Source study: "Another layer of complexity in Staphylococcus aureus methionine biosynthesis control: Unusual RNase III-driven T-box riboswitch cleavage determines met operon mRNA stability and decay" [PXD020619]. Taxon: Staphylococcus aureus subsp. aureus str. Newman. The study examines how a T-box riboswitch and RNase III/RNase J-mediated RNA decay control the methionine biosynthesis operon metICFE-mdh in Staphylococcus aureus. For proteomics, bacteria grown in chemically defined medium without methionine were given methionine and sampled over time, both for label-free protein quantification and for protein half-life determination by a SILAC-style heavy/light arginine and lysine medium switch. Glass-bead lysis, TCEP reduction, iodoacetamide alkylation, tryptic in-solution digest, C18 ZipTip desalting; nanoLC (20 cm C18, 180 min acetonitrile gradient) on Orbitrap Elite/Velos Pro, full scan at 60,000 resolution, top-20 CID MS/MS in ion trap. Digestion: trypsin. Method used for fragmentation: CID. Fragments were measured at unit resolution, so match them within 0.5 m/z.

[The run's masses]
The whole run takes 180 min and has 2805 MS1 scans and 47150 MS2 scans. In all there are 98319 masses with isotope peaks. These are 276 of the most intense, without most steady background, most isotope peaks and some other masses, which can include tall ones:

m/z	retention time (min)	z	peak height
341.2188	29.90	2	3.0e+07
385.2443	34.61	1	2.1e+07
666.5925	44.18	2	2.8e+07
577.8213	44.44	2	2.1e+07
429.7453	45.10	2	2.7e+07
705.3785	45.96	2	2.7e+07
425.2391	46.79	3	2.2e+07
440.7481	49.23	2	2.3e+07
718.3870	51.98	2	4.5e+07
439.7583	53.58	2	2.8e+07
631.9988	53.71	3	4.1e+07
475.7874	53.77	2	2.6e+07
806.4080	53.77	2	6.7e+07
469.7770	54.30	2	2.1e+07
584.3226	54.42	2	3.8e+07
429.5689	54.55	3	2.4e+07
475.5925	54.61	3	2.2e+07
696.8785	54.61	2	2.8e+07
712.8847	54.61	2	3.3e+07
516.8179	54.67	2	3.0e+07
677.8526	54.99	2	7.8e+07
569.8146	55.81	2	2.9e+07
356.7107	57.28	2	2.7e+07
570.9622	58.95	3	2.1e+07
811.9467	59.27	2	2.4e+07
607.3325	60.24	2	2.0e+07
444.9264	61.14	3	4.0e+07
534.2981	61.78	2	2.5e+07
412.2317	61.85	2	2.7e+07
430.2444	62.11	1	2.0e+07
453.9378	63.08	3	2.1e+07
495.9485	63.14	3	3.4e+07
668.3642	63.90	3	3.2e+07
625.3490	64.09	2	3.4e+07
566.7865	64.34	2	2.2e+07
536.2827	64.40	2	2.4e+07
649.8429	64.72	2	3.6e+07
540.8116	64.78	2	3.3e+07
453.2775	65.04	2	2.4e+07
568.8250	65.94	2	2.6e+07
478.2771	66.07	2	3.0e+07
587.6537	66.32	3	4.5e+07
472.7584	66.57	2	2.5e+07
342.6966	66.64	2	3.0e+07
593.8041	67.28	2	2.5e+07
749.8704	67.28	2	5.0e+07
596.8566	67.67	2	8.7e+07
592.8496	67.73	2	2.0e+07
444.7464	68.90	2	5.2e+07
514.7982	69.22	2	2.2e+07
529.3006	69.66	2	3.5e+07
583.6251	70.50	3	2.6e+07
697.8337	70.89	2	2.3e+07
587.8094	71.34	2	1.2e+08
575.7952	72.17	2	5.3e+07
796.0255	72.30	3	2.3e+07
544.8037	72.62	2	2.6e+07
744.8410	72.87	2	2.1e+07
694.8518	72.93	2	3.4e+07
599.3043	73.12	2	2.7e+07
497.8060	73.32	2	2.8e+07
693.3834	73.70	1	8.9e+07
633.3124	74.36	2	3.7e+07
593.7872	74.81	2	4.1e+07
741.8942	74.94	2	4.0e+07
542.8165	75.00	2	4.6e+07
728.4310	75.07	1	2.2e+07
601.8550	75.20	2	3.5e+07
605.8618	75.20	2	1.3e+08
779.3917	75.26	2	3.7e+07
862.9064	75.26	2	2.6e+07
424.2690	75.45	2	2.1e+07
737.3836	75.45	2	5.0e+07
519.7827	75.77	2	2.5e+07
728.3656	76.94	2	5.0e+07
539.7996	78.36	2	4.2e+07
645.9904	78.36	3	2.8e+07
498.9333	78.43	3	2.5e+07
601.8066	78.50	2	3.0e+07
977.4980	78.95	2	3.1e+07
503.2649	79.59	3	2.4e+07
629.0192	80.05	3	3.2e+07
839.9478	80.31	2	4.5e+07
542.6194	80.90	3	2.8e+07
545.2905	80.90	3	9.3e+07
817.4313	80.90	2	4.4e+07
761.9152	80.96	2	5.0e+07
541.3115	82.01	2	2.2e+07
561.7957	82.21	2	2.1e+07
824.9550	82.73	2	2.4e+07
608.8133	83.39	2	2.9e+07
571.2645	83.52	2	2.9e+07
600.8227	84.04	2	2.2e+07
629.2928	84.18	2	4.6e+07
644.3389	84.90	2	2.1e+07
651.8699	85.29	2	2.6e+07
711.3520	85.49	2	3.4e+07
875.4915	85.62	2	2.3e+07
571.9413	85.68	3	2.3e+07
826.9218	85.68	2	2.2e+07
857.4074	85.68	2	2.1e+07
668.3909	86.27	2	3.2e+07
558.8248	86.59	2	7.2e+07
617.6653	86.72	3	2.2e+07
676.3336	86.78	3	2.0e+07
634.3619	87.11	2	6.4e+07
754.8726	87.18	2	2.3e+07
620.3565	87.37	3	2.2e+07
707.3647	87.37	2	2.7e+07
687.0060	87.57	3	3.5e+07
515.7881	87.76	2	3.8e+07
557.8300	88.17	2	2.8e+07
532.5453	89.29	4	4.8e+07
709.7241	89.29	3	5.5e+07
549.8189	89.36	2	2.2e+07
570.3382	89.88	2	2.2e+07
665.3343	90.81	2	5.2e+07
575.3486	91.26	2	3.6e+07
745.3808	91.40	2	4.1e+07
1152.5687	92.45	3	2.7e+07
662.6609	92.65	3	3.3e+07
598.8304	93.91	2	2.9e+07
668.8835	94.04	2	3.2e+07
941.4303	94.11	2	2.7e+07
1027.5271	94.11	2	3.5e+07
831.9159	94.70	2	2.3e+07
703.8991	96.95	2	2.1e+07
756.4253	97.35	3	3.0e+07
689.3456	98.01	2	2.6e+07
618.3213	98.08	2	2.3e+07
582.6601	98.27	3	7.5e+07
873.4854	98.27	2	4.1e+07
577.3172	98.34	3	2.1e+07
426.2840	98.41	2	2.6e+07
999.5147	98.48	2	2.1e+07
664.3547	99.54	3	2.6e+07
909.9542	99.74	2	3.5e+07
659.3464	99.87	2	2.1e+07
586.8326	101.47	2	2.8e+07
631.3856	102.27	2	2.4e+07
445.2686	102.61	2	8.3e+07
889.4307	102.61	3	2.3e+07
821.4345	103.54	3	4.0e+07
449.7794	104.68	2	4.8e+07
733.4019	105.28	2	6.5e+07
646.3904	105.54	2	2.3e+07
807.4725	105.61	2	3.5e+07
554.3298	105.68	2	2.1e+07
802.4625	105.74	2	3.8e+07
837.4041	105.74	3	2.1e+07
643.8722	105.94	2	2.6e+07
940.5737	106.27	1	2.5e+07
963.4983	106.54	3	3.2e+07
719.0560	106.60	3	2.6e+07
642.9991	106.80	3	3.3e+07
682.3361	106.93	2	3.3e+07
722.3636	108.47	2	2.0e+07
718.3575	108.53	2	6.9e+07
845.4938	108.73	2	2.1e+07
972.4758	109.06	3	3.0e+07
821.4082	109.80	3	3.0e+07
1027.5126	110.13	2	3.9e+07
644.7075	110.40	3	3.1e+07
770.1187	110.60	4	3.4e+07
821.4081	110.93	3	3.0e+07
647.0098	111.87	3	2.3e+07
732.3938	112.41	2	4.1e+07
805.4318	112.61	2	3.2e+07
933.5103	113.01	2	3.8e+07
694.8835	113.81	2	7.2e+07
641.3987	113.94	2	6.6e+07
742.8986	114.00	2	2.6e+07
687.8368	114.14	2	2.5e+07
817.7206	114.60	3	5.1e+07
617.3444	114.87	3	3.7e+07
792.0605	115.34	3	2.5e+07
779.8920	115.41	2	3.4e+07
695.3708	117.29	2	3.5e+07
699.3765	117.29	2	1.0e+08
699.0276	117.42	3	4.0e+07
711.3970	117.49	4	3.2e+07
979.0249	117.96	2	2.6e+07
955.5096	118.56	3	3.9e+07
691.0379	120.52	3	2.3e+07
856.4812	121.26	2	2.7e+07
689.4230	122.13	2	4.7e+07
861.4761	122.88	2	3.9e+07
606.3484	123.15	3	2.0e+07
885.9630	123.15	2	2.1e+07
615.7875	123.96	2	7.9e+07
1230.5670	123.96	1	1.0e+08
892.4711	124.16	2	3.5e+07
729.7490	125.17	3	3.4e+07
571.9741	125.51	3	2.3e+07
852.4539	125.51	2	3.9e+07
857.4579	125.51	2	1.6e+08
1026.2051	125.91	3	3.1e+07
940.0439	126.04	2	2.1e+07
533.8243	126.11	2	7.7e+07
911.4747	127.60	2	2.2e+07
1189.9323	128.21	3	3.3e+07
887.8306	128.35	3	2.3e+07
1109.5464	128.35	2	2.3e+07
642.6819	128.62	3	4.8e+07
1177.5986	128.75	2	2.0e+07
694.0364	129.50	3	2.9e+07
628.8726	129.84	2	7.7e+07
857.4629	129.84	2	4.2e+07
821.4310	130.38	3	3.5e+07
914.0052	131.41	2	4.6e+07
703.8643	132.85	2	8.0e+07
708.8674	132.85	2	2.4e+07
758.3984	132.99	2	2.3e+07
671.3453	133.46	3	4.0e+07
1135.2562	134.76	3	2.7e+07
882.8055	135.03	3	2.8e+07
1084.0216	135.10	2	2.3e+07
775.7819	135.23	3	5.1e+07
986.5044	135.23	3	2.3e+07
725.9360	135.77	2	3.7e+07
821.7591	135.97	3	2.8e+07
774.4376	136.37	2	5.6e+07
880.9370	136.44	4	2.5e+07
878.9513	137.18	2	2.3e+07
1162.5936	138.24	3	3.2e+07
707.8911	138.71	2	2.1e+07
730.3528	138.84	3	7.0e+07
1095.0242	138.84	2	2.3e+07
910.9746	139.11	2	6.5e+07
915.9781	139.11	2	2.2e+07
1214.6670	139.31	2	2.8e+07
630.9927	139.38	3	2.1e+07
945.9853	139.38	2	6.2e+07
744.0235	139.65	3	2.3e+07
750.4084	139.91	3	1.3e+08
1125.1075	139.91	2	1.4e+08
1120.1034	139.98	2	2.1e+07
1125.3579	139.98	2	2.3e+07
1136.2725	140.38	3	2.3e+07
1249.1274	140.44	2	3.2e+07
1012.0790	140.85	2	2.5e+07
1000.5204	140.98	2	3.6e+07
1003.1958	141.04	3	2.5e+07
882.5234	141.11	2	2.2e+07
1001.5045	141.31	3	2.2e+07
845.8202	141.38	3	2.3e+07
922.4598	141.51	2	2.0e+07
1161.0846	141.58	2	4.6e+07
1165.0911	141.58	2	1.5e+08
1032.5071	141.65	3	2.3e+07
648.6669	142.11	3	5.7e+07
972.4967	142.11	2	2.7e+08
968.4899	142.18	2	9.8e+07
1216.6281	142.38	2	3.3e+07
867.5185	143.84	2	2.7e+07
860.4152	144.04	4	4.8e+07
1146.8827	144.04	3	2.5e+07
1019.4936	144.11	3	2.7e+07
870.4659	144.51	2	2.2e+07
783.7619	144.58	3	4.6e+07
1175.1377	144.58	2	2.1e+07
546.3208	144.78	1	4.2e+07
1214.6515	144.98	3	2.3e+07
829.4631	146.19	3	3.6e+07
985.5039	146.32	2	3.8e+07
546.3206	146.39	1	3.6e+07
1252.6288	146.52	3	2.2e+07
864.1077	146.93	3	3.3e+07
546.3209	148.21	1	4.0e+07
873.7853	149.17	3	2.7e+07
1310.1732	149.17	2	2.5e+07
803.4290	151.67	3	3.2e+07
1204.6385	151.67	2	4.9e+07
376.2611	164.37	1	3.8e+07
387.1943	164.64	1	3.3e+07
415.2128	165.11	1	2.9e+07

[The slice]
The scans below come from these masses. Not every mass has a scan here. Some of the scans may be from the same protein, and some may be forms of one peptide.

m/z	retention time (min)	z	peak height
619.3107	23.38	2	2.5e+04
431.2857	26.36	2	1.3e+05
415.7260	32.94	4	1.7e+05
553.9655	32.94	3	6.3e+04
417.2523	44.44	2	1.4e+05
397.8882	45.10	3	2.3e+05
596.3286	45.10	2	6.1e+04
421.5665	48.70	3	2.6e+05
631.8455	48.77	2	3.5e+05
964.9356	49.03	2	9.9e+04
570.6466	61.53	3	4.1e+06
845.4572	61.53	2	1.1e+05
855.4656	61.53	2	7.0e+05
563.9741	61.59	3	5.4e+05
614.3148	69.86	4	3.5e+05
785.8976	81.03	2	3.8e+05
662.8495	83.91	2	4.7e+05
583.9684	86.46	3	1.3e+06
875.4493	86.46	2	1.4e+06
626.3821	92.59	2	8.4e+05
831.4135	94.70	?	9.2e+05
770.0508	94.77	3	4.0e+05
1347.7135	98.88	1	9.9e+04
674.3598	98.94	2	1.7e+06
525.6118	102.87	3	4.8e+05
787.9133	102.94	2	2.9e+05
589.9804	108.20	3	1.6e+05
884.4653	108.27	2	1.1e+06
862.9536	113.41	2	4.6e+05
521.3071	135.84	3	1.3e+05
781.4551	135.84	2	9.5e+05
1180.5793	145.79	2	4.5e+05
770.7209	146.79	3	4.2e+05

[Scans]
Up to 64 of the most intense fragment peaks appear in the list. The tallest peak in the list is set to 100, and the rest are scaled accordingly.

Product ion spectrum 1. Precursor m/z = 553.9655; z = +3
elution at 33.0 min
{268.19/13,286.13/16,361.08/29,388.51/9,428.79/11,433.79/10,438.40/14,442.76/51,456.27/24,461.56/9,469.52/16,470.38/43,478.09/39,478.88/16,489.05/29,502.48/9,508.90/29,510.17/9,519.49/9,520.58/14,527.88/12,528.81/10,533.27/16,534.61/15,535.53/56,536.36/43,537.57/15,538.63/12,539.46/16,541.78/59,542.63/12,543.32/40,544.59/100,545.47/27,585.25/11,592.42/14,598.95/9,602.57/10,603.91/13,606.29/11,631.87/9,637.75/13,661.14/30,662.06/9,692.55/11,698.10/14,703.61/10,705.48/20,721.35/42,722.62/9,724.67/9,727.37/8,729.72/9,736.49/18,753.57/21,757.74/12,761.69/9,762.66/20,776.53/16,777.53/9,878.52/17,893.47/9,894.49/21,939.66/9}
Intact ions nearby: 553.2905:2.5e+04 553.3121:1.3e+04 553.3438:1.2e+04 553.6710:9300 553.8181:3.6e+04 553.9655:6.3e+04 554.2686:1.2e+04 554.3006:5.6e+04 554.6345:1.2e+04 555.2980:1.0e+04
Peptide matches:
1) TSNR[+10.0083]HDYALK[+8.0142]PFGK[+8.0142] (prob. 99%)
Protein: Phosphopentomutase (deoB, A6QDC3)
Fragment assignments: 456.27 = y4, 592.42 = y5, 705.48 = y6, 776.53 = y7, 939.66 = y8, 470.38 = y8²⁺, 527.88 = y9²⁺, 736.49 = y12²⁺, 606.29 = b5, 721.35 = b6, 442.76 = b7²⁺, 478.09 = b8²⁺, 753.57 = b13²⁺, 286.13 = b3-NH3, 777.53 = y7 M+1

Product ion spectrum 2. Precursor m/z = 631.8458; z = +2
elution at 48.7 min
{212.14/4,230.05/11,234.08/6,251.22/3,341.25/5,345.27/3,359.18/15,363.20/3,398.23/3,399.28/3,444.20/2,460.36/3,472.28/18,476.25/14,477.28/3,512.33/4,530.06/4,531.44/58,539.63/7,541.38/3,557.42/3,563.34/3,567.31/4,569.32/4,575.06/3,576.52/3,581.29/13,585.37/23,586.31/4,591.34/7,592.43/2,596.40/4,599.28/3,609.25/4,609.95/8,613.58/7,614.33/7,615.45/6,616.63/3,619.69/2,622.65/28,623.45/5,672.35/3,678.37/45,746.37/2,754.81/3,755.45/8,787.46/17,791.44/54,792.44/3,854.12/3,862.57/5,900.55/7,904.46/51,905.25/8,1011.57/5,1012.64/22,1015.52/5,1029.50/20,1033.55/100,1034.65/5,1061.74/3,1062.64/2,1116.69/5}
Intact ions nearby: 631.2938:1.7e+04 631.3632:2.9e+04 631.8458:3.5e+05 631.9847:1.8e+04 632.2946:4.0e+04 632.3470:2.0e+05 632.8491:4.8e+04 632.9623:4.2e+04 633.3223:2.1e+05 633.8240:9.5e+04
Peptide matches:
1) TKEIISDIESK (prob. 99%)
Protein: Uncharacterized protein (NWMN_1861, A0A0H3K9B0)
Fragment assignments: 234.08 = y2, 363.20 = y3, 476.25 = y4, 591.34 = y5, 678.37 = y6, 791.44 = y7, 904.46 = y8, 1033.55 = y9, 581.29 = y10²⁺, 230.05 = b2, 359.18 = b3, 472.28 = b4, 585.37 = b5, 672.35 = b6, 787.46 = b7, 900.55 = b8, 1029.50 = b9, 1116.69 = b10, 345.27 = y3-H2O, 1015.52 = y9-H2O, 212.14 = b2-H2O, 341.25 = b3-H2O, 567.31 = b5-H2O, 1011.57 = b9-H2O, 1012.64 = b9-NH3, 622.65 = prec-H2O²⁺, 477.28 = y4 M+1, 586.31 = b5 M+1, 592.43 = y5 M+1, 792.44 = y7 M+1, 1034.65 = y9 M+1

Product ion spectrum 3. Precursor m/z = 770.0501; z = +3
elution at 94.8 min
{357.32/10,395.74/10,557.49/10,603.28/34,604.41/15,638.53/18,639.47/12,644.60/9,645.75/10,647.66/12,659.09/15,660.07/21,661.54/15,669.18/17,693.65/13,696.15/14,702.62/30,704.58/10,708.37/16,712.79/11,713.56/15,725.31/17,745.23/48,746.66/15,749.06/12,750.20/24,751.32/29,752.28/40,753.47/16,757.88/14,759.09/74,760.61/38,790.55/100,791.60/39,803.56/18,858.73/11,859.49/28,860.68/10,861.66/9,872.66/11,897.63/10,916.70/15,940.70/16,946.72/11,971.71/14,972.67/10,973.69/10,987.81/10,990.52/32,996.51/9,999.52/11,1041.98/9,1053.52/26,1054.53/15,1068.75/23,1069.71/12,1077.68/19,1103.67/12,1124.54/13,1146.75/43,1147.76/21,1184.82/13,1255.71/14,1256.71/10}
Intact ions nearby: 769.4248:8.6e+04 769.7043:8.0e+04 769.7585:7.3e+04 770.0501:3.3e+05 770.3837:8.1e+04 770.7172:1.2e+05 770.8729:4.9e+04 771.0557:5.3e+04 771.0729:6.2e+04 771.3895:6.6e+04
Peptide matches:
1) LTGAK[+8.0142]PAGVIC[+57.0215]EIMNDDGTMAK[+8.0142] (prob. 99%)
Protein: Riboflavin biosynthesis protein RibBA (ribBA, Q99TA0)
Fragment assignments: 357.32 = y3, 745.23 = y7, 859.49 = y8, 990.52 = y9, 1103.67 = y10, 647.66 = b7, 704.58 = b8, 803.56 = b9, 916.70 = b10, 603.28 = b12²⁺, 660.07 = b13²⁺, 725.31 = b14²⁺, 897.63 = b17²⁺, 1041.98 = b20²⁺, 1077.68 = b21²⁺, 1068.75 = b21-H2O²⁺, 860.68 = y8 M+1

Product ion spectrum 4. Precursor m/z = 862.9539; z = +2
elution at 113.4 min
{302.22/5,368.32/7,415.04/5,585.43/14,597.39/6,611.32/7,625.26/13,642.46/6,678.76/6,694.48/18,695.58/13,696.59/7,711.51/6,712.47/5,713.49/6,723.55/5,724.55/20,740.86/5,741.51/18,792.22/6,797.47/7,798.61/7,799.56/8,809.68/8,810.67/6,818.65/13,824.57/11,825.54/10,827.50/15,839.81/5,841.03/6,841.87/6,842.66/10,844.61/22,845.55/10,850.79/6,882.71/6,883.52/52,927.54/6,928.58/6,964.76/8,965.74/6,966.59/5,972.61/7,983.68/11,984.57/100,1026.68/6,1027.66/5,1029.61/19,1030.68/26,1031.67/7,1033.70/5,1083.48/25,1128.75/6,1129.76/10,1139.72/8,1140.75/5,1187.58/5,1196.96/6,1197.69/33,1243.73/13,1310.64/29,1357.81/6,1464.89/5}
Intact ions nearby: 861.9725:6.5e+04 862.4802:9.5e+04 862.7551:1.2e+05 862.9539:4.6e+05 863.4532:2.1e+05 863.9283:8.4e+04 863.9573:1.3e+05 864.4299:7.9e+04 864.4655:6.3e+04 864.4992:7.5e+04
Peptide matches:
1) IMGILNVTPDSLSDGGK[+8.0142] (prob. 90%)
Protein: Dihydropteroate synthase (folP, A0A0H3K750)
Fragment assignments: 883.52 = y9, 984.57 = y10, 1083.48 = y11, 1197.69 = y12, 1310.64 = y13, 302.22 = b3, 642.46 = b6, 741.51 = b7, 842.66 = b8, 723.55 = b7-H2O, 724.55 = b7-NH3, 824.57 = b8-H2O, 713.49 = a7, 1026.68 = a10

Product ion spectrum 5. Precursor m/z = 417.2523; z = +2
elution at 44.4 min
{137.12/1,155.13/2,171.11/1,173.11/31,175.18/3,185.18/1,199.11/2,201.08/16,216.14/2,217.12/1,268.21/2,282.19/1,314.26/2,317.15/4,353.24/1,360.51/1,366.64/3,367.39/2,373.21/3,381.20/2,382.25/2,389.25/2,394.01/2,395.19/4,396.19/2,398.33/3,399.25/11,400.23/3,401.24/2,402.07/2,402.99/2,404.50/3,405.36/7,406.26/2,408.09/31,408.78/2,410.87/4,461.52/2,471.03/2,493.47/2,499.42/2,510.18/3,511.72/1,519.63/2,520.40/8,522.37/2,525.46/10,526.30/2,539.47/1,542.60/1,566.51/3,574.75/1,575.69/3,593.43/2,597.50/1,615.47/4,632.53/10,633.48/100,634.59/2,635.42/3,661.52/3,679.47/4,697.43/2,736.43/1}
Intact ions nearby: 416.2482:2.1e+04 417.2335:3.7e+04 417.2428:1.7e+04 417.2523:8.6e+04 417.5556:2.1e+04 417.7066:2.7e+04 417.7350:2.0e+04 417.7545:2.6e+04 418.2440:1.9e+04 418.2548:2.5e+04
Peptide matches:
1) TVLDHLK[+8.0142] (prob. 99%)
Protein: Phosphopentomutase (deoB, A6QDC3)
Fragment assignments: 155.13 = y1, 405.36 = y3, 520.40 = y4, 633.48 = y5, 201.08 = b2, 566.51 = b5, 679.47 = b6, 615.47 = y5-H2O, 661.52 = b6-H2O, 173.11 = a2, 408.09 = prec-H2O²⁺, 406.26 = y3 M+1, 634.59 = y5 M+1

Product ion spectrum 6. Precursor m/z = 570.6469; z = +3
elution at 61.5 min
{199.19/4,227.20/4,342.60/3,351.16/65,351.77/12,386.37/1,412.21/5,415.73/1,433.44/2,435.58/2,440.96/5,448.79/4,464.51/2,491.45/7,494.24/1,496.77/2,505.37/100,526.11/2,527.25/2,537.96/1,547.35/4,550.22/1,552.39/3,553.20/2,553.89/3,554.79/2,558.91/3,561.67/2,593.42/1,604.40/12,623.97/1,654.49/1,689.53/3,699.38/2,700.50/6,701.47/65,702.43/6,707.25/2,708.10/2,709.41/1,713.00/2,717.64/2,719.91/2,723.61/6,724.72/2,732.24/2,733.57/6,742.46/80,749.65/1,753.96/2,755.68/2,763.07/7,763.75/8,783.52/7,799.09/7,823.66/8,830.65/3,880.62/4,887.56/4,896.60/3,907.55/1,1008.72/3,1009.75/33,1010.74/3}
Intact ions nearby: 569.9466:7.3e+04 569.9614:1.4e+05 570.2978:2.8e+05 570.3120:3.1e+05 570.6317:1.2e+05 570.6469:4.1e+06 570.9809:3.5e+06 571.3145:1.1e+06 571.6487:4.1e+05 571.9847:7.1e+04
Peptide matches:
1) IIAR[+10.0083]PYVGEPGNFTR[+10.0083] (prob. 99%)
Protein: Phosphopentomutase (deoB, A6QDC3)
Fragment assignments: 547.35 = y4, 604.40 = y5, 701.47 = y6, 351.16 = y6²⁺, 887.56 = y8, 742.46 = y13²⁺, 799.09 = y14²⁺, 227.20 = b2, 464.51 = b4, 823.66 = b7, 880.62 = b8, 440.96 = b8²⁺, 1009.75 = b9, 505.37 = b9²⁺, 553.89 = b10²⁺, 713.00 = b13²⁺, 763.75 = b14²⁺, 199.19 = a2, 702.43 = y6 M+1, 1010.74 = b9 M+1

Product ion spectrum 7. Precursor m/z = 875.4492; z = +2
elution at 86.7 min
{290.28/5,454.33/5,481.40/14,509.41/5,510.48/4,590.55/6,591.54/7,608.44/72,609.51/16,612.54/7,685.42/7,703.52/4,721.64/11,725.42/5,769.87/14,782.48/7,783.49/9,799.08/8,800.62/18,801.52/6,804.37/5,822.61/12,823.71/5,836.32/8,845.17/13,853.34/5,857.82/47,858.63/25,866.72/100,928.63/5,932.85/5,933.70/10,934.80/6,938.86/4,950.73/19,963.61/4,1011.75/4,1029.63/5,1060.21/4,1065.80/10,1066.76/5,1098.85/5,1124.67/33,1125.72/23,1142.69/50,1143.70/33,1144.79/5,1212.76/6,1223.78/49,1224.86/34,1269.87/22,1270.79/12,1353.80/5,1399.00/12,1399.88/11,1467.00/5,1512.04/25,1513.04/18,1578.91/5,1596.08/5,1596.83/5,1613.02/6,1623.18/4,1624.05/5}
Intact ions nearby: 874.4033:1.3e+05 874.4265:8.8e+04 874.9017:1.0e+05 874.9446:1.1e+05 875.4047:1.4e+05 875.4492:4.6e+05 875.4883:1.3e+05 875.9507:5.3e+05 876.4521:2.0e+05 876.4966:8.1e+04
Peptide matches:
1) HTLEGFDQTLPNLEK[+8.0142] (prob. 99%)
Protein: Phosphopentomutase (deoB, A6QDC3)
Fragment assignments: 608.44 = y5, 721.64 = y6, 822.61 = y7, 950.73 = y8, 1065.80 = y9, 1212.76 = y10, 1269.87 = y11, 1399.00 = y12, 1512.04 = y13, 1613.02 = y14, 481.40 = b4, 685.42 = b6, 800.62 = b7, 928.63 = b8, 1029.63 = b9, 1142.69 = b10, 1353.80 = b12, 1467.00 = b13, 590.55 = y5-H2O, 591.54 = y5-NH3, 703.52 = y6-H2O, 932.85 = y8-H2O, 933.70 = y8-NH3, 782.48 = b7-H2O, 783.49 = b7-NH3, 1011.75 = b9-H2O, 1124.67 = b10-H2O, 1578.91 = b14-NH3, 866.72 = prec-H2O²⁺, 609.51 = y5 M+1, 801.52 = b7 M+1, 823.71 = y7 M+1, 934.80 = y8-NH3 M+1, 1066.76 = y9 M+1, 1143.70 = b10 M+1, 1270.79 = y11 M+1, 1399.88 = y12 M+1, 1513.04 = y13 M+1

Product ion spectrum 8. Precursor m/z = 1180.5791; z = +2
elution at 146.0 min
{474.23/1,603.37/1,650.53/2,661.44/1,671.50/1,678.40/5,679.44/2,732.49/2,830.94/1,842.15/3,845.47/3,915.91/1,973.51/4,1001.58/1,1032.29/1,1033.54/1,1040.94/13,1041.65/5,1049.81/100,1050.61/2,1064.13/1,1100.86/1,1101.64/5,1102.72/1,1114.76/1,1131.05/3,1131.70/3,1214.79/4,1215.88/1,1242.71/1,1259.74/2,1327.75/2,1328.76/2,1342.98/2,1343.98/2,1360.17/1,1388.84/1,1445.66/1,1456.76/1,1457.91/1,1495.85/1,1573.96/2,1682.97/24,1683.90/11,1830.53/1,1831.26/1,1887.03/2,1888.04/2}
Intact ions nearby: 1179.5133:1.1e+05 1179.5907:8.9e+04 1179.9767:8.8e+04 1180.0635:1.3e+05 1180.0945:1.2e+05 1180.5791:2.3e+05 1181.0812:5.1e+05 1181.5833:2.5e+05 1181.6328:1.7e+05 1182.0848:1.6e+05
Peptide matches:
1) VYPNGFPEELIQQIEEMTGR[+10.0083] (prob. 99%)
Protein: Phosphopentomutase (deoB, A6QDC3)
Fragment assignments: 603.37 = y5, 732.49 = y6, 845.47 = y7, 973.51 = y8, 1101.64 = y9, 1214.79 = y10, 1682.97 = y14, 842.15 = y14²⁺, 1049.81 = y18²⁺, 1131.05 = y19²⁺, 678.40 = b6, 1259.74 = b11, 1040.94 = y18-H2O²⁺, 661.44 = b6-NH3, 679.44 = b6 M+1, 1102.72 = y9 M+1, 1215.88 = y10 M+1, 1683.90 = y14 M+1

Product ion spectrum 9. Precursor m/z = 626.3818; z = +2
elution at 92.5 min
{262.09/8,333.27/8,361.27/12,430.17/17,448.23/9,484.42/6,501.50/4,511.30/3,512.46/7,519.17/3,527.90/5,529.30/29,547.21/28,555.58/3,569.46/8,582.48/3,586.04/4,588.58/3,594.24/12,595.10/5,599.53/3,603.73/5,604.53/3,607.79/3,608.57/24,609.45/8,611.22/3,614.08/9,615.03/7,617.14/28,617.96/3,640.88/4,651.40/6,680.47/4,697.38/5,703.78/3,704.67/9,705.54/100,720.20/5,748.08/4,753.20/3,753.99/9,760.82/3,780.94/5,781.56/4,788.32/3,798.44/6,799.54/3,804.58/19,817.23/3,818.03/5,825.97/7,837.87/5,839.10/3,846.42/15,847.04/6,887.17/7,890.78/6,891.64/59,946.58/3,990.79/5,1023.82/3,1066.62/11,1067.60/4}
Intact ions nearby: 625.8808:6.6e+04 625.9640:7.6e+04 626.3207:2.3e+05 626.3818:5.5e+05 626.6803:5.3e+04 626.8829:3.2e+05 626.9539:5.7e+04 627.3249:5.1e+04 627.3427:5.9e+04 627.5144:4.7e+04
Peptide matches:
1) GGFVSVPVVIAAK[+8.0142] (prob. 99%)
Protein: UDP-N-acetylglucosamine--N-acetylmuramyl-(pentapeptide) pyrophosphoryl-undecaprenol N-acetylglucosamine transferase (murG, A6QGX0)
Fragment assignments: 608.57 = y6, 705.54 = y7, 804.58 = y8, 891.64 = y9, 990.79 = y10, 569.46 = y11²⁺, 262.09 = b3, 361.27 = b4, 448.23 = b5, 547.21 = b6, 430.17 = b5-H2O, 529.30 = b6-H2O, 333.27 = a4, 609.45 = y6 M+1

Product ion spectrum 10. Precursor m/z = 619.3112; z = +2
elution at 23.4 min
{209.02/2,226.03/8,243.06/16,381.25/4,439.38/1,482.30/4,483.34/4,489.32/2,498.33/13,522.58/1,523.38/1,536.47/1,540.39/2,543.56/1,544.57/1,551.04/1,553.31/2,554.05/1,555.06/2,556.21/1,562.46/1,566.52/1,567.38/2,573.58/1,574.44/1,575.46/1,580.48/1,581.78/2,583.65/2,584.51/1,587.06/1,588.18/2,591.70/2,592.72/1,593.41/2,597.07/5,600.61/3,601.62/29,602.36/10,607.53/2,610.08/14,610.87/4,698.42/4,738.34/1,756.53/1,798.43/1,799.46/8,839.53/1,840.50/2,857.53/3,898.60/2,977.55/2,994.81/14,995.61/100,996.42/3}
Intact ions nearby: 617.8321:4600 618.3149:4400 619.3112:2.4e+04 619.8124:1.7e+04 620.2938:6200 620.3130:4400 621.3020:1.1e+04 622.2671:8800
Peptide matches:
1) NQPVTSETPEK[+8.0142] (prob. 99%)
Protein: Uncharacterized protein (NWMN_2243, A0A0H3KEQ5)
Fragment assignments: 381.25 = y3, 482.30 = y4, 698.42 = y6, 799.46 = y7, 995.61 = y9, 498.33 = y9²⁺, 243.06 = b2, 857.53 = b8, 593.41 = y5-H2O, 977.55 = y9-H2O, 489.32 = y9-H2O²⁺, 553.31 = y10-H2O²⁺, 226.03 = b2-NH3, 610.08 = prec-H2O²⁺, 996.42 = y9 M+1

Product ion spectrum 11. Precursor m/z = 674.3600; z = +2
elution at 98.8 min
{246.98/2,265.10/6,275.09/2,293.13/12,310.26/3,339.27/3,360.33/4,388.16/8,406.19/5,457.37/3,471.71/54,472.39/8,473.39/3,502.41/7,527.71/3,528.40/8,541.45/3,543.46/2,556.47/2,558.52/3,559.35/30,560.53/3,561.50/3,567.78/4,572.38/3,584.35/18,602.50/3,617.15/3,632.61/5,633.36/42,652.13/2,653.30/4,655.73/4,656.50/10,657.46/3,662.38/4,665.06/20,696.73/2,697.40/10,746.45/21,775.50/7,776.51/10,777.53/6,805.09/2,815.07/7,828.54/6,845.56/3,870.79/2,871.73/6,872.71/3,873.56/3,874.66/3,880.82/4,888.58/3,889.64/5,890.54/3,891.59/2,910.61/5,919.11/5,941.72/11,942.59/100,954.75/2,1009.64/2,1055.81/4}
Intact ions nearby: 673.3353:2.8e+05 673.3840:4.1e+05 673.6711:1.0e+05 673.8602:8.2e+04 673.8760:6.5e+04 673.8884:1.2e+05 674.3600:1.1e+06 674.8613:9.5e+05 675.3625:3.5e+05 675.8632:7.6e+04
Peptide matches:
1) EYIPVIMYSPK[+8.0142] (prob. 99%)
Protein: Phosphopentomutase (deoB, A6QDC3)
Fragment assignments: 339.27 = y3, 502.41 = y4, 633.36 = y5, 746.45 = y6, 845.56 = y7, 942.59 = y8, 471.71 = y8²⁺, 528.40 = y9²⁺, 293.13 = b2, 406.19 = b3, 602.50 = b5, 1009.64 = b8, 275.09 = b2-H2O, 388.16 = b3-H2O, 584.35 = b5-H2O, 697.40 = b6-H2O, 265.10 = a2

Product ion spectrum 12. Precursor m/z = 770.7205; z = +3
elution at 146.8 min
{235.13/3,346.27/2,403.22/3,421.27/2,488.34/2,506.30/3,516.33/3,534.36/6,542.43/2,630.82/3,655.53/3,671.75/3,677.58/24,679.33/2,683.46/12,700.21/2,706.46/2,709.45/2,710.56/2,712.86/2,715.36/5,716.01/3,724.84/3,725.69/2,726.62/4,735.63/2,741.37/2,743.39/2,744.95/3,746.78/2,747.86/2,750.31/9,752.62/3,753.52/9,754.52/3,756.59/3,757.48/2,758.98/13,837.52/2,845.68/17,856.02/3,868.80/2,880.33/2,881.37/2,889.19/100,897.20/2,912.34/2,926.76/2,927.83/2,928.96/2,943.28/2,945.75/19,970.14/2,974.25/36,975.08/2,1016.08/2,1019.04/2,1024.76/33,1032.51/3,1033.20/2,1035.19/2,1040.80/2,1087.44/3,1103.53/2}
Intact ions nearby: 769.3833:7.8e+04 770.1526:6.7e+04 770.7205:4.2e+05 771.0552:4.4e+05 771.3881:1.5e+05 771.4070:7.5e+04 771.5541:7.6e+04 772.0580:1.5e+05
Peptide matches:
1) DFTGISFLNLVDFDALYGHR[+10.0083] (prob. 99%)
Protein: Phosphopentomutase (deoB, A6QDC3)
Fragment assignments: 542.43 = y4, 655.53 = y5, 1103.53 = y9, 845.68 = y14²⁺, 889.19 = y15²⁺, 945.75 = y16²⁺, 974.25 = y17²⁺, 1024.76 = y18²⁺, 683.46 = y18³⁺, 421.27 = b4, 534.36 = b5, 735.63 = b13²⁺, 677.58 = y18-H2O³⁺, 403.22 = b4-H2O, 516.33 = b5-H2O, 750.31 = b7-H2O

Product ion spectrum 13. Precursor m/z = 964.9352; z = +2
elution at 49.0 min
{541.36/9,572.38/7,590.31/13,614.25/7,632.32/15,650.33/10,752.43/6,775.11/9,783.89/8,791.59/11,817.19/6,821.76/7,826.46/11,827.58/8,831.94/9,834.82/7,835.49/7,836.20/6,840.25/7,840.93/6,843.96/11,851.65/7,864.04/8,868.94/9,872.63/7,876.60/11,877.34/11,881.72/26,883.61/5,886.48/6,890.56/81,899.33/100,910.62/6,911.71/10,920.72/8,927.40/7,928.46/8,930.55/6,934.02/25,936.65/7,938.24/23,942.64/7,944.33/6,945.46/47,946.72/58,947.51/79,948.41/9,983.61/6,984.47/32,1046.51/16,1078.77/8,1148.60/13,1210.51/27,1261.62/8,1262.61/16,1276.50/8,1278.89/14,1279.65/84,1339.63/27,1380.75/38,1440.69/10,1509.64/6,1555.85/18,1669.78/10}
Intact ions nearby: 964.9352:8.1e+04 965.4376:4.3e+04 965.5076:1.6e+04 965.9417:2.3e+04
Peptide matches:
1) AC[+57.0215]TSETPK[+8.0142]TPEETDNQL (prob. 99%)
Protein: Uncharacterized protein (NWMN_2243, A0A0H3KEQ5)
Fragment assignments: 590.31 = y5, 945.46 = y8, 1046.51 = y9, 1279.65 = y11, 1380.75 = y12, 1509.64 = y13, 650.33 = b6, 883.61 = b8, 984.47 = b9, 541.36 = b10²⁺, 1210.51 = b11, 1339.63 = b12, 1440.69 = b13, 1555.85 = b14, 1669.78 = b15, 835.49 = b15²⁺, 899.33 = b16²⁺, 572.38 = y5-H2O, 927.40 = y8-H2O, 928.46 = y8-NH3, 1261.62 = y11-H2O, 1262.61 = y11-NH3, 632.32 = b6-H2O, 890.56 = b16-H2O²⁺

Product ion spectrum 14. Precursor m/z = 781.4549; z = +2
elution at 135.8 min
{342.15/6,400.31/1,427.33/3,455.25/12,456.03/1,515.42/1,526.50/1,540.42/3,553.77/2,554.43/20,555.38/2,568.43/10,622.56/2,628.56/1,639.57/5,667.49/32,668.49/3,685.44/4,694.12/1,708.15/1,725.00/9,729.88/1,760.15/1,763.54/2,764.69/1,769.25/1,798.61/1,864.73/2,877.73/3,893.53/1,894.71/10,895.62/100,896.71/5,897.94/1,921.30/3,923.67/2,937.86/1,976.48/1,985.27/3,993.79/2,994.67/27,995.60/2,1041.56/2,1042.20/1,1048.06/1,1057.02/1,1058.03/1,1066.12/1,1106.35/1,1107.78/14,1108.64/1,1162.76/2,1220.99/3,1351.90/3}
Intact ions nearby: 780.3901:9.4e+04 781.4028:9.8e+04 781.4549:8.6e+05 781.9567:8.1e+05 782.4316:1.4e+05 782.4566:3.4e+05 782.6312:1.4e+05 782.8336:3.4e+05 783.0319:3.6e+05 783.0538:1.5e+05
Peptide matches:
1) IPMLLVPLGLDQSR[+10.0083] (prob. 99%)
Protein: UDP-N-acetylglucosamine--N-acetylmuramyl-(pentapeptide) pyrophosphoryl-undecaprenol N-acetylglucosamine transferase (murG, A6QGX0)
Fragment assignments: 400.31 = y3, 685.44 = y6, 895.62 = y8, 994.67 = y9, 1107.78 = y10, 554.43 = y10²⁺, 1220.99 = y11, 1351.90 = y12, 725.00 = y13²⁺, 342.15 = b3, 455.25 = b4, 568.43 = b5, 667.49 = b6, 877.73 = b8, 1162.76 = b11, 427.33 = a4, 540.42 = a5, 639.57 = a6, 896.71 = y8 M+1, 995.60 = y9 M+1, 1108.64 = y10 M+1

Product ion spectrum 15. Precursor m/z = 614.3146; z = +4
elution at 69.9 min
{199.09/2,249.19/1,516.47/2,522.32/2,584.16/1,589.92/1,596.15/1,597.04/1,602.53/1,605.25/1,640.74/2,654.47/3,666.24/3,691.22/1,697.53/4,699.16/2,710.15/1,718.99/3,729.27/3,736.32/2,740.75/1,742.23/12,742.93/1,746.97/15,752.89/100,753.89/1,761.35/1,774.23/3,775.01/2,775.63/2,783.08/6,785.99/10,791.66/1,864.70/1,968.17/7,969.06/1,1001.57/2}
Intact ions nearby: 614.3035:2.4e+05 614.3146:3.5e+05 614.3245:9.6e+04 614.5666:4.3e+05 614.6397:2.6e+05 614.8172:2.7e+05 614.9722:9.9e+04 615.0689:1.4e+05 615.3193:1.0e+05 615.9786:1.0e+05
Peptide matches:
1) VVANK[+8.0142]PASGTQIIDEWGEHQMK[+8.0142] (prob. 99%)
Protein: Phosphopentomutase (deoB, A6QDC3)
Fragment assignments: 697.53 = y11²⁺, 968.17 = y17²⁺, 729.27 = y19³⁺, 752.89 = y20³⁺, 785.99 = y21³⁺, 746.97 = y20-H2O³⁺, 522.32 = b11-H2O²⁺

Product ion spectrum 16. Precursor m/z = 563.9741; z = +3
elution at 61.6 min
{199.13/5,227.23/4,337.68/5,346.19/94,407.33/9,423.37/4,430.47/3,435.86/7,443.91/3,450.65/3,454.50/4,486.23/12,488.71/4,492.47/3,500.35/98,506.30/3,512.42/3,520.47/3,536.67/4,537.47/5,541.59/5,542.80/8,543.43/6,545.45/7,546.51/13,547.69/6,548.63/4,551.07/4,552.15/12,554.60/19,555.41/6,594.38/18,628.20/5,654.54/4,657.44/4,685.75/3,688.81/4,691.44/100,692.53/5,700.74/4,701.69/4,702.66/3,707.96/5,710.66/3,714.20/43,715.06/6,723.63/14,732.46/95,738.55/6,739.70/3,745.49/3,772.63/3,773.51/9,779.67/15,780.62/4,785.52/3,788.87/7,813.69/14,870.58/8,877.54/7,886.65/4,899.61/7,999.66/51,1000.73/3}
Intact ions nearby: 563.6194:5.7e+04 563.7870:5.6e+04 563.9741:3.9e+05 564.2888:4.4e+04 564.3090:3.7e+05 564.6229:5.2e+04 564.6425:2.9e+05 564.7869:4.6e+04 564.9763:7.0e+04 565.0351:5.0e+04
Peptide matches:
1) IIARPYVGEPGNFTR (prob. 99%)
Protein: Phosphopentomutase (deoB, A6QDC3)
Fragment assignments: 423.37 = y3, 537.47 = y4, 594.38 = y5, 691.44 = y6, 346.19 = y6²⁺, 877.54 = y8, 732.46 = y13²⁺, 227.23 = b2, 454.50 = b4, 813.69 = b7, 407.33 = b7²⁺, 870.58 = b8, 435.86 = b8²⁺, 999.66 = b9, 500.35 = b9²⁺, 707.96 = b13²⁺, 723.63 = y13-H2O²⁺, 692.53 = y6 M+1, 1000.73 = b9 M+1

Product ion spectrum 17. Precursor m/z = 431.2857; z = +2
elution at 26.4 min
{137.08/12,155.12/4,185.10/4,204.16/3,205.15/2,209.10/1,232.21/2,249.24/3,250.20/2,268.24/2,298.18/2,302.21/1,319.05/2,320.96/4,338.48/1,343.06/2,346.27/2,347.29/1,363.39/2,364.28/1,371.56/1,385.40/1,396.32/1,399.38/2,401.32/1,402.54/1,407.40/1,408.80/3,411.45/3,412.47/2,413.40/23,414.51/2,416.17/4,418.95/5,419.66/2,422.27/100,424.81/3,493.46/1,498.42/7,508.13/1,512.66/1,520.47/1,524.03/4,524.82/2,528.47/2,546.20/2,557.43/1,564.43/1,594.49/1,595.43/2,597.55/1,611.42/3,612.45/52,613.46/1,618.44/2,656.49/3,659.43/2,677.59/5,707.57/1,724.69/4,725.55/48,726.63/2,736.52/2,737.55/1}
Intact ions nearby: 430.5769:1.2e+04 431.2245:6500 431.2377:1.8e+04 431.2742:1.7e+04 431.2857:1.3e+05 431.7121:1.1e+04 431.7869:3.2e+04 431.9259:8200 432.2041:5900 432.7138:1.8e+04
Peptide matches:
1) K[+8.0142]LNSIIR[+10.0083] (prob. 99%)
Protein: UDP-N-acetylglucosamine--N-acetylmuramyl-(pentapeptide) pyrophosphoryl-undecaprenol N-acetylglucosamine transferase (murG, A6QGX0)
Fragment assignments: 185.10 = y1, 298.18 = y2, 411.45 = y3, 498.42 = y4, 612.45 = y5, 725.55 = y6, 677.59 = b6, 232.21 = b2-H2O, 346.27 = b3-H2O, 659.43 = b6-H2O, 422.27 = prec-H2O²⁺, 613.46 = y5 M+1, 726.63 = y6 M+1

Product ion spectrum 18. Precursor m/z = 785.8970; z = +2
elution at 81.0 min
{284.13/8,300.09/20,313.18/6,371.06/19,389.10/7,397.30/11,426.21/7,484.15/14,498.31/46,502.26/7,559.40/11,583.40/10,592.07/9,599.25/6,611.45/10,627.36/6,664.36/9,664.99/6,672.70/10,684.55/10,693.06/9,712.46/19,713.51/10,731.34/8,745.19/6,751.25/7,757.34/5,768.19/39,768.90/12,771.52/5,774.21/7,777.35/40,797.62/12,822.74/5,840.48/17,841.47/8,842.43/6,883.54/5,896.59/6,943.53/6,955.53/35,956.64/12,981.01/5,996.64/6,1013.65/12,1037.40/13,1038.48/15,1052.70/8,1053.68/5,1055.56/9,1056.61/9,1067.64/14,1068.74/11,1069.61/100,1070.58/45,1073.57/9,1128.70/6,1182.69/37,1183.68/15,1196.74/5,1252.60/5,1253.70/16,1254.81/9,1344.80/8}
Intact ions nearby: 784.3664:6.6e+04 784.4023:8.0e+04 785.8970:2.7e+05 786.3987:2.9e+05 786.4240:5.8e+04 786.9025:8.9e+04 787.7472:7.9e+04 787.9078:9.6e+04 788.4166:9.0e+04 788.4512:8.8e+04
Peptide matches:
1) EGMALNDQTITIEK[+8.0142] (prob. 99%)
Protein: Protein GlcT (glcT, A6QGR0)
Fragment assignments: 284.13 = y2, 397.30 = y3, 498.31 = y4, 611.45 = y5, 712.46 = y6, 840.48 = y7, 955.53 = y8, 1069.61 = y9, 1182.69 = y10, 592.07 = y10²⁺, 1253.70 = y11, 627.36 = y11²⁺, 693.06 = y12²⁺, 389.10 = b4, 502.26 = b5, 731.34 = b7, 1073.57 = b10, 300.09 = b3-H2O, 371.06 = b4-H2O, 484.15 = b5-H2O, 599.25 = b6-NH3, 943.53 = b9-NH3, 1055.56 = b10-H2O, 777.35 = prec-H2O²⁺, 713.51 = y6 M+1, 956.64 = y8 M+1, 1070.58 = y9 M+1, 1183.68 = y10 M+1, 1254.81 = y11 M+1

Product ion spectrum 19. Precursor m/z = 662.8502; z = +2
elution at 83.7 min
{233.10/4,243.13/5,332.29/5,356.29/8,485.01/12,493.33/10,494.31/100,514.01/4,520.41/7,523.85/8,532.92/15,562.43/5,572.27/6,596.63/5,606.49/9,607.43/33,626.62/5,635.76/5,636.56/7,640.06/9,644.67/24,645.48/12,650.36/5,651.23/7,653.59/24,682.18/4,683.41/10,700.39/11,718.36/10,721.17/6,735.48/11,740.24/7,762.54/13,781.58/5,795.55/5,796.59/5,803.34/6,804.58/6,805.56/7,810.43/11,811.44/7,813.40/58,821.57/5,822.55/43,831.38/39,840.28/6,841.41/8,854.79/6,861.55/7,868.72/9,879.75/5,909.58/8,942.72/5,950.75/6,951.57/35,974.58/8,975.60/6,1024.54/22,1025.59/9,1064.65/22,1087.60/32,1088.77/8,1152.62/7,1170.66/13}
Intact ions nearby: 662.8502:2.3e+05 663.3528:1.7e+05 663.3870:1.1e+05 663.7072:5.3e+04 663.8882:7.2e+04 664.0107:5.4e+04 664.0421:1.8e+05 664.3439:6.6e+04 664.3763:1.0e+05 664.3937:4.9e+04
Peptide matches:
1) EMIESQLPEIK[+8.0142] (prob. 99%)
Protein: UDP-N-acetylglucosamine--N-acetylmuramyl-(pentapeptide) pyrophosphoryl-undecaprenol N-acetylglucosamine transferase (murG, A6QGX0)
Fragment assignments: 494.31 = y4, 607.43 = y5, 735.48 = y6, 822.55 = y7, 951.57 = y8, 1064.65 = y9, 532.92 = y9²⁺, 718.36 = b6, 831.38 = b7, 1170.66 = b10, 805.56 = y7-NH3, 523.85 = y9-H2O²⁺, 243.13 = b2-H2O, 356.29 = b3-H2O, 572.27 = b5-H2O, 700.39 = b6-H2O, 813.40 = b7-H2O, 1152.62 = b10-H2O, 233.10 = a2

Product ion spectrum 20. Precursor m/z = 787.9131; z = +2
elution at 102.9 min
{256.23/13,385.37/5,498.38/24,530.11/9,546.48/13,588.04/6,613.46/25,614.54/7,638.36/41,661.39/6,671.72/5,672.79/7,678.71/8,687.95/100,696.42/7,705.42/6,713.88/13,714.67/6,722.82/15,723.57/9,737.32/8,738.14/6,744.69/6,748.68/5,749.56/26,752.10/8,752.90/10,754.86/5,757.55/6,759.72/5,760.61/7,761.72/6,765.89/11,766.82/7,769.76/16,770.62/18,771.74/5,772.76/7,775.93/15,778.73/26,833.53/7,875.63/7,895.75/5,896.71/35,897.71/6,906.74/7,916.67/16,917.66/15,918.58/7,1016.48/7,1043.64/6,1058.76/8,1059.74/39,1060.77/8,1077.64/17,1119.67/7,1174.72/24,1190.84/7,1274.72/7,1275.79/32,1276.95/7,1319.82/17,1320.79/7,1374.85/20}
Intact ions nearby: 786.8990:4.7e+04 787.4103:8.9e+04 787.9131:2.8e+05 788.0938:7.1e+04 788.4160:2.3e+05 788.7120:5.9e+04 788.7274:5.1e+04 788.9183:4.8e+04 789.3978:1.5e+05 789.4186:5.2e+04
Peptide matches:
1) TVVTDYFK[+8.0142]DIEAR[+10.0083] (prob. 99%)
Protein: Pseudouridine synthase (rluB, A0A0H3K887)
Fragment assignments: 256.23 = y2, 385.37 = y3, 613.46 = y5, 749.56 = y6, 896.71 = y7, 1059.74 = y8, 1174.72 = y9, 588.04 = y9²⁺, 1275.79 = y10, 638.36 = y10²⁺, 1374.85 = y11, 687.95 = y11²⁺, 1077.64 = b9, 1190.84 = b10, 1319.82 = b11, 661.39 = b6-H2O, 498.38 = y4 or b5-H2O, 614.54 = y5 M+1, 897.71 = y7 M+1, 1276.95 = y10 M+1, 1320.79 = b11 M+1

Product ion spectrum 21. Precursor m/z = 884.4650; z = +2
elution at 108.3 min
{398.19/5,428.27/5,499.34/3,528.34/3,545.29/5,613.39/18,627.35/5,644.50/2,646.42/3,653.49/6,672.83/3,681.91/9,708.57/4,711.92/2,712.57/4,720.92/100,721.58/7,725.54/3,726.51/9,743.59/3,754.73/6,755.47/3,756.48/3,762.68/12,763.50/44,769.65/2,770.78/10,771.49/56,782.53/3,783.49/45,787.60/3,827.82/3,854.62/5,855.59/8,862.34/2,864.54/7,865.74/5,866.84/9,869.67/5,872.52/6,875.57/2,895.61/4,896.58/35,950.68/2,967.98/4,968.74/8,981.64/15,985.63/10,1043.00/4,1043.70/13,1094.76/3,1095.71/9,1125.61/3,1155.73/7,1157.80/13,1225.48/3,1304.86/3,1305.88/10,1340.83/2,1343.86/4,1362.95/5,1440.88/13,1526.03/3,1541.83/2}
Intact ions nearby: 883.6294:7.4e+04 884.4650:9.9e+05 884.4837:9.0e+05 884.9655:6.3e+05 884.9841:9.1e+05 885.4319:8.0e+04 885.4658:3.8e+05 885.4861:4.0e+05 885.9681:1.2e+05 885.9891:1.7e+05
Peptide matches:
1) IEYGPLNVVGLNAGEGR[+10.0083] (prob. 99%)
Protein: Pseudouridine synthase (rluB, A0A0H3K887)
Fragment assignments: 428.27 = y4, 499.34 = y5, 613.39 = y6, 726.51 = y7, 783.49 = y8, 981.64 = y10, 1095.71 = y11, 1305.88 = y13, 653.49 = y13²⁺, 1362.95 = y14, 681.91 = y14²⁺, 1526.03 = y15, 763.50 = y15²⁺, 787.60 = b7, 985.63 = b9, 1155.73 = b11, 1340.83 = b13, 864.54 = y9-H2O, 869.67 = b8-NH3, 968.74 = b9-NH3, 875.57 = prec-H2O²⁺

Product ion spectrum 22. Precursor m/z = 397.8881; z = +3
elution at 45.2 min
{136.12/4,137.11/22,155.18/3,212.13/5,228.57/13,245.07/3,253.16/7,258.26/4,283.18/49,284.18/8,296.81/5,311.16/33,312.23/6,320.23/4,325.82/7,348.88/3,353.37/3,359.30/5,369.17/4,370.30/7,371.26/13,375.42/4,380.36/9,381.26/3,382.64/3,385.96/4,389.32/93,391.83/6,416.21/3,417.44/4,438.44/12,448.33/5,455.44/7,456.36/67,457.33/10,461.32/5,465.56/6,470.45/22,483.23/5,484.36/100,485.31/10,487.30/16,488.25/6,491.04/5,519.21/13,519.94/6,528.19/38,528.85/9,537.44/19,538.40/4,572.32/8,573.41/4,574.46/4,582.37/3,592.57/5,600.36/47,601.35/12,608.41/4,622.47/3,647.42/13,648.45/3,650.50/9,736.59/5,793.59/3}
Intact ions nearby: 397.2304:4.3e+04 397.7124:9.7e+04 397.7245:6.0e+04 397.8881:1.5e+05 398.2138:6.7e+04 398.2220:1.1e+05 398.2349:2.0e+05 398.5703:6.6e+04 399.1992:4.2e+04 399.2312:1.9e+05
Relative to scan 1, this peptide measures about 468.23 Da lighter. The peaks in common include that scan's y4, y5, y8²⁺ and y9²⁺. Moved by the same mass: scan 1's b6 to 253.16 (b2 here).
Peptide matches:
1) HDYALK[+8.0142]PFGK[+8.0142] (prob. 99%)
Protein: Phosphopentomutase (deoB, A6QDC3)
Fragment assignments: 155.18 = y1, 212.13 = y2, 359.30 = y3, 456.36 = y4, 592.57 = y5, 296.81 = y5²⁺, 353.37 = y6²⁺, 470.45 = y8²⁺, 528.19 = y9²⁺, 253.16 = b2, 416.21 = b3, 487.30 = b4, 600.36 = b5, 736.59 = b6, 417.44 = b7²⁺, 137.11 = y1-H2O, 438.44 = y4-H2O, 136.12 = Y immonium, 457.33 = y4 M+1, 488.25 = b4 M+1, 601.35 = b5 M+1

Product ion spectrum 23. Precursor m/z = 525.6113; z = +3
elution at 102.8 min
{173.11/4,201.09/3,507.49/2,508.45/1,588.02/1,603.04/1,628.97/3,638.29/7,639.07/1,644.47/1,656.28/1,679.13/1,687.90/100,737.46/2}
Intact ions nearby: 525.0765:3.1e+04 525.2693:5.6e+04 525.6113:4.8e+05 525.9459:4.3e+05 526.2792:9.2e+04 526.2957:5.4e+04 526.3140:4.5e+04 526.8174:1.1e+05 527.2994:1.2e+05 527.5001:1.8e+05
Peptide matches:
1) TVVTDYFK[+8.0142]DIEAR[+10.0083] (prob. 90%)
Protein: Pseudouridine synthase (rluB, A0A0H3K887)
Fragment assignments: 638.29 = y10²⁺, 687.90 = y11²⁺, 201.09 = b2, 173.11 = a2

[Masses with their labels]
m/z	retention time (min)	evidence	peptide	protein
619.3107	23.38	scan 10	NQPVTSETPEK[+8.0142]	Uncharacterized protein (A0A0H3KEQ5)
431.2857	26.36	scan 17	K[+8.0142]LNSIIR[+10.0083]	murG
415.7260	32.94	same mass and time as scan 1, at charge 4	TSNR[+10.0083]HDYALK[+8.0142]PFGK[+8.0142]	deoB
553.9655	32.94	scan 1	TSNR[+10.0083]HDYALK[+8.0142]PFGK[+8.0142]	deoB
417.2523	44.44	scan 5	TVLDHLK[+8.0142]	deoB
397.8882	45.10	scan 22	HDYALK[+8.0142]PFGK[+8.0142]	deoB
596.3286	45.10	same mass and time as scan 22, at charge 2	HDYALK[+8.0142]PFGK[+8.0142]	deoB
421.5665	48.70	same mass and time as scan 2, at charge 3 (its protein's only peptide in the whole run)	TKEIISDIESK	Uncharacterized protein (A0A0H3K9B0) (rests on one peptide)
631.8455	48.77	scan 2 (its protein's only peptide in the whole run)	TKEIISDIESK	Uncharacterized protein (A0A0H3K9B0) (rests on one peptide)
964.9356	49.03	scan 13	AC[+57.0215]TSETPK[+8.0142]TPEETDNQL	Uncharacterized protein (A0A0H3KEQ5)
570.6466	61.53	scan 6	IIAR[+10.0083]PYVGEPGNFTR[+10.0083]	deoB
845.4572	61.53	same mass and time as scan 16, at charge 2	IIARPYVGEPGNFTR	deoB
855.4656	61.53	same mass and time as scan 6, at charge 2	IIAR[+10.0083]PYVGEPGNFTR[+10.0083]	deoB
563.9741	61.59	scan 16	IIARPYVGEPGNFTR	deoB
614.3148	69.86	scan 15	VVANK[+8.0142]PASGTQIIDEWGEHQMK[+8.0142]	deoB
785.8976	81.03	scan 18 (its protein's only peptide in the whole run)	EGMALNDQTITIEK[+8.0142]	glcT (rests on one peptide)
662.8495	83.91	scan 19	EMIESQLPEIK[+8.0142]	murG
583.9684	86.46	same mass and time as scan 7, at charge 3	HTLEGFDQTLPNLEK[+8.0142]	deoB
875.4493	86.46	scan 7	HTLEGFDQTLPNLEK[+8.0142]	deoB
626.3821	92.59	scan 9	GGFVSVPVVIAAK[+8.0142]	murG
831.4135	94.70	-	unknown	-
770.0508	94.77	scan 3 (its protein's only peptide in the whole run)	LTGAK[+8.0142]PAGVIC[+57.0215]EIMNDDGTMAK[+8.0142]	ribBA (rests on one peptide)
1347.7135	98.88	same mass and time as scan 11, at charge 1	EYIPVIMYSPK[+8.0142]	deoB
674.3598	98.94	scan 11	EYIPVIMYSPK[+8.0142]	deoB
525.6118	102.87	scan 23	TVVTDYFK[+8.0142]DIEAR[+10.0083]	rluB
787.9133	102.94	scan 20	TVVTDYFK[+8.0142]DIEAR[+10.0083]	rluB
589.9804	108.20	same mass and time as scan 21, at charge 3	IEYGPLNVVGLNAGEGR[+10.0083]	rluB
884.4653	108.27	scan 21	IEYGPLNVVGLNAGEGR[+10.0083]	rluB
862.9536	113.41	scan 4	IMGILNVTPDSLSDGGK[+8.0142]	folP
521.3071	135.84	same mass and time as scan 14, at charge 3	IPMLLVPLGLDQSR[+10.0083]	murG
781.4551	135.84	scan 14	IPMLLVPLGLDQSR[+10.0083]	murG
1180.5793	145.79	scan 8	VYPNGFPEELIQQIEEMTGR[+10.0083]	deoB
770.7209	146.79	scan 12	DFTGISFLNLVDFDALYGHR[+10.0083]	deoB

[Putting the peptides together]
- Scans 1, 5, 6, 7, 8, 11, 12, 15, 16 and 22: 9 peptides of Phosphopentomutase (deoB, A6QDC3). These scans cover residues 37-51, 103-122, 124-145, 194-229, 273-292 and 342-352 of its 392 residues.
- Scans 9, 14, 17 and 19: 4 peptides of UDP-N-acetylglucosamine--N-acetylmuramyl-(pentapeptide) pyrophosphoryl-undecaprenol N-acetylglucosamine transferase (murG, A6QGX0). These scans cover residues 44-54, 101-113, 201-207 and 274-287 of its 356 residues.
- Scans 10 and 13: 2 peptides of Uncharacterized protein (NWMN_2243, A0A0H3KEQ5). These scans cover residues 188-215 of its 215 residues.
- Scans 20, 21 and 23: 2 peptides of Pseudouridine synthase (rluB, A0A0H3K887). These scans cover residues 86-98 and 211-227 of its 245 residues.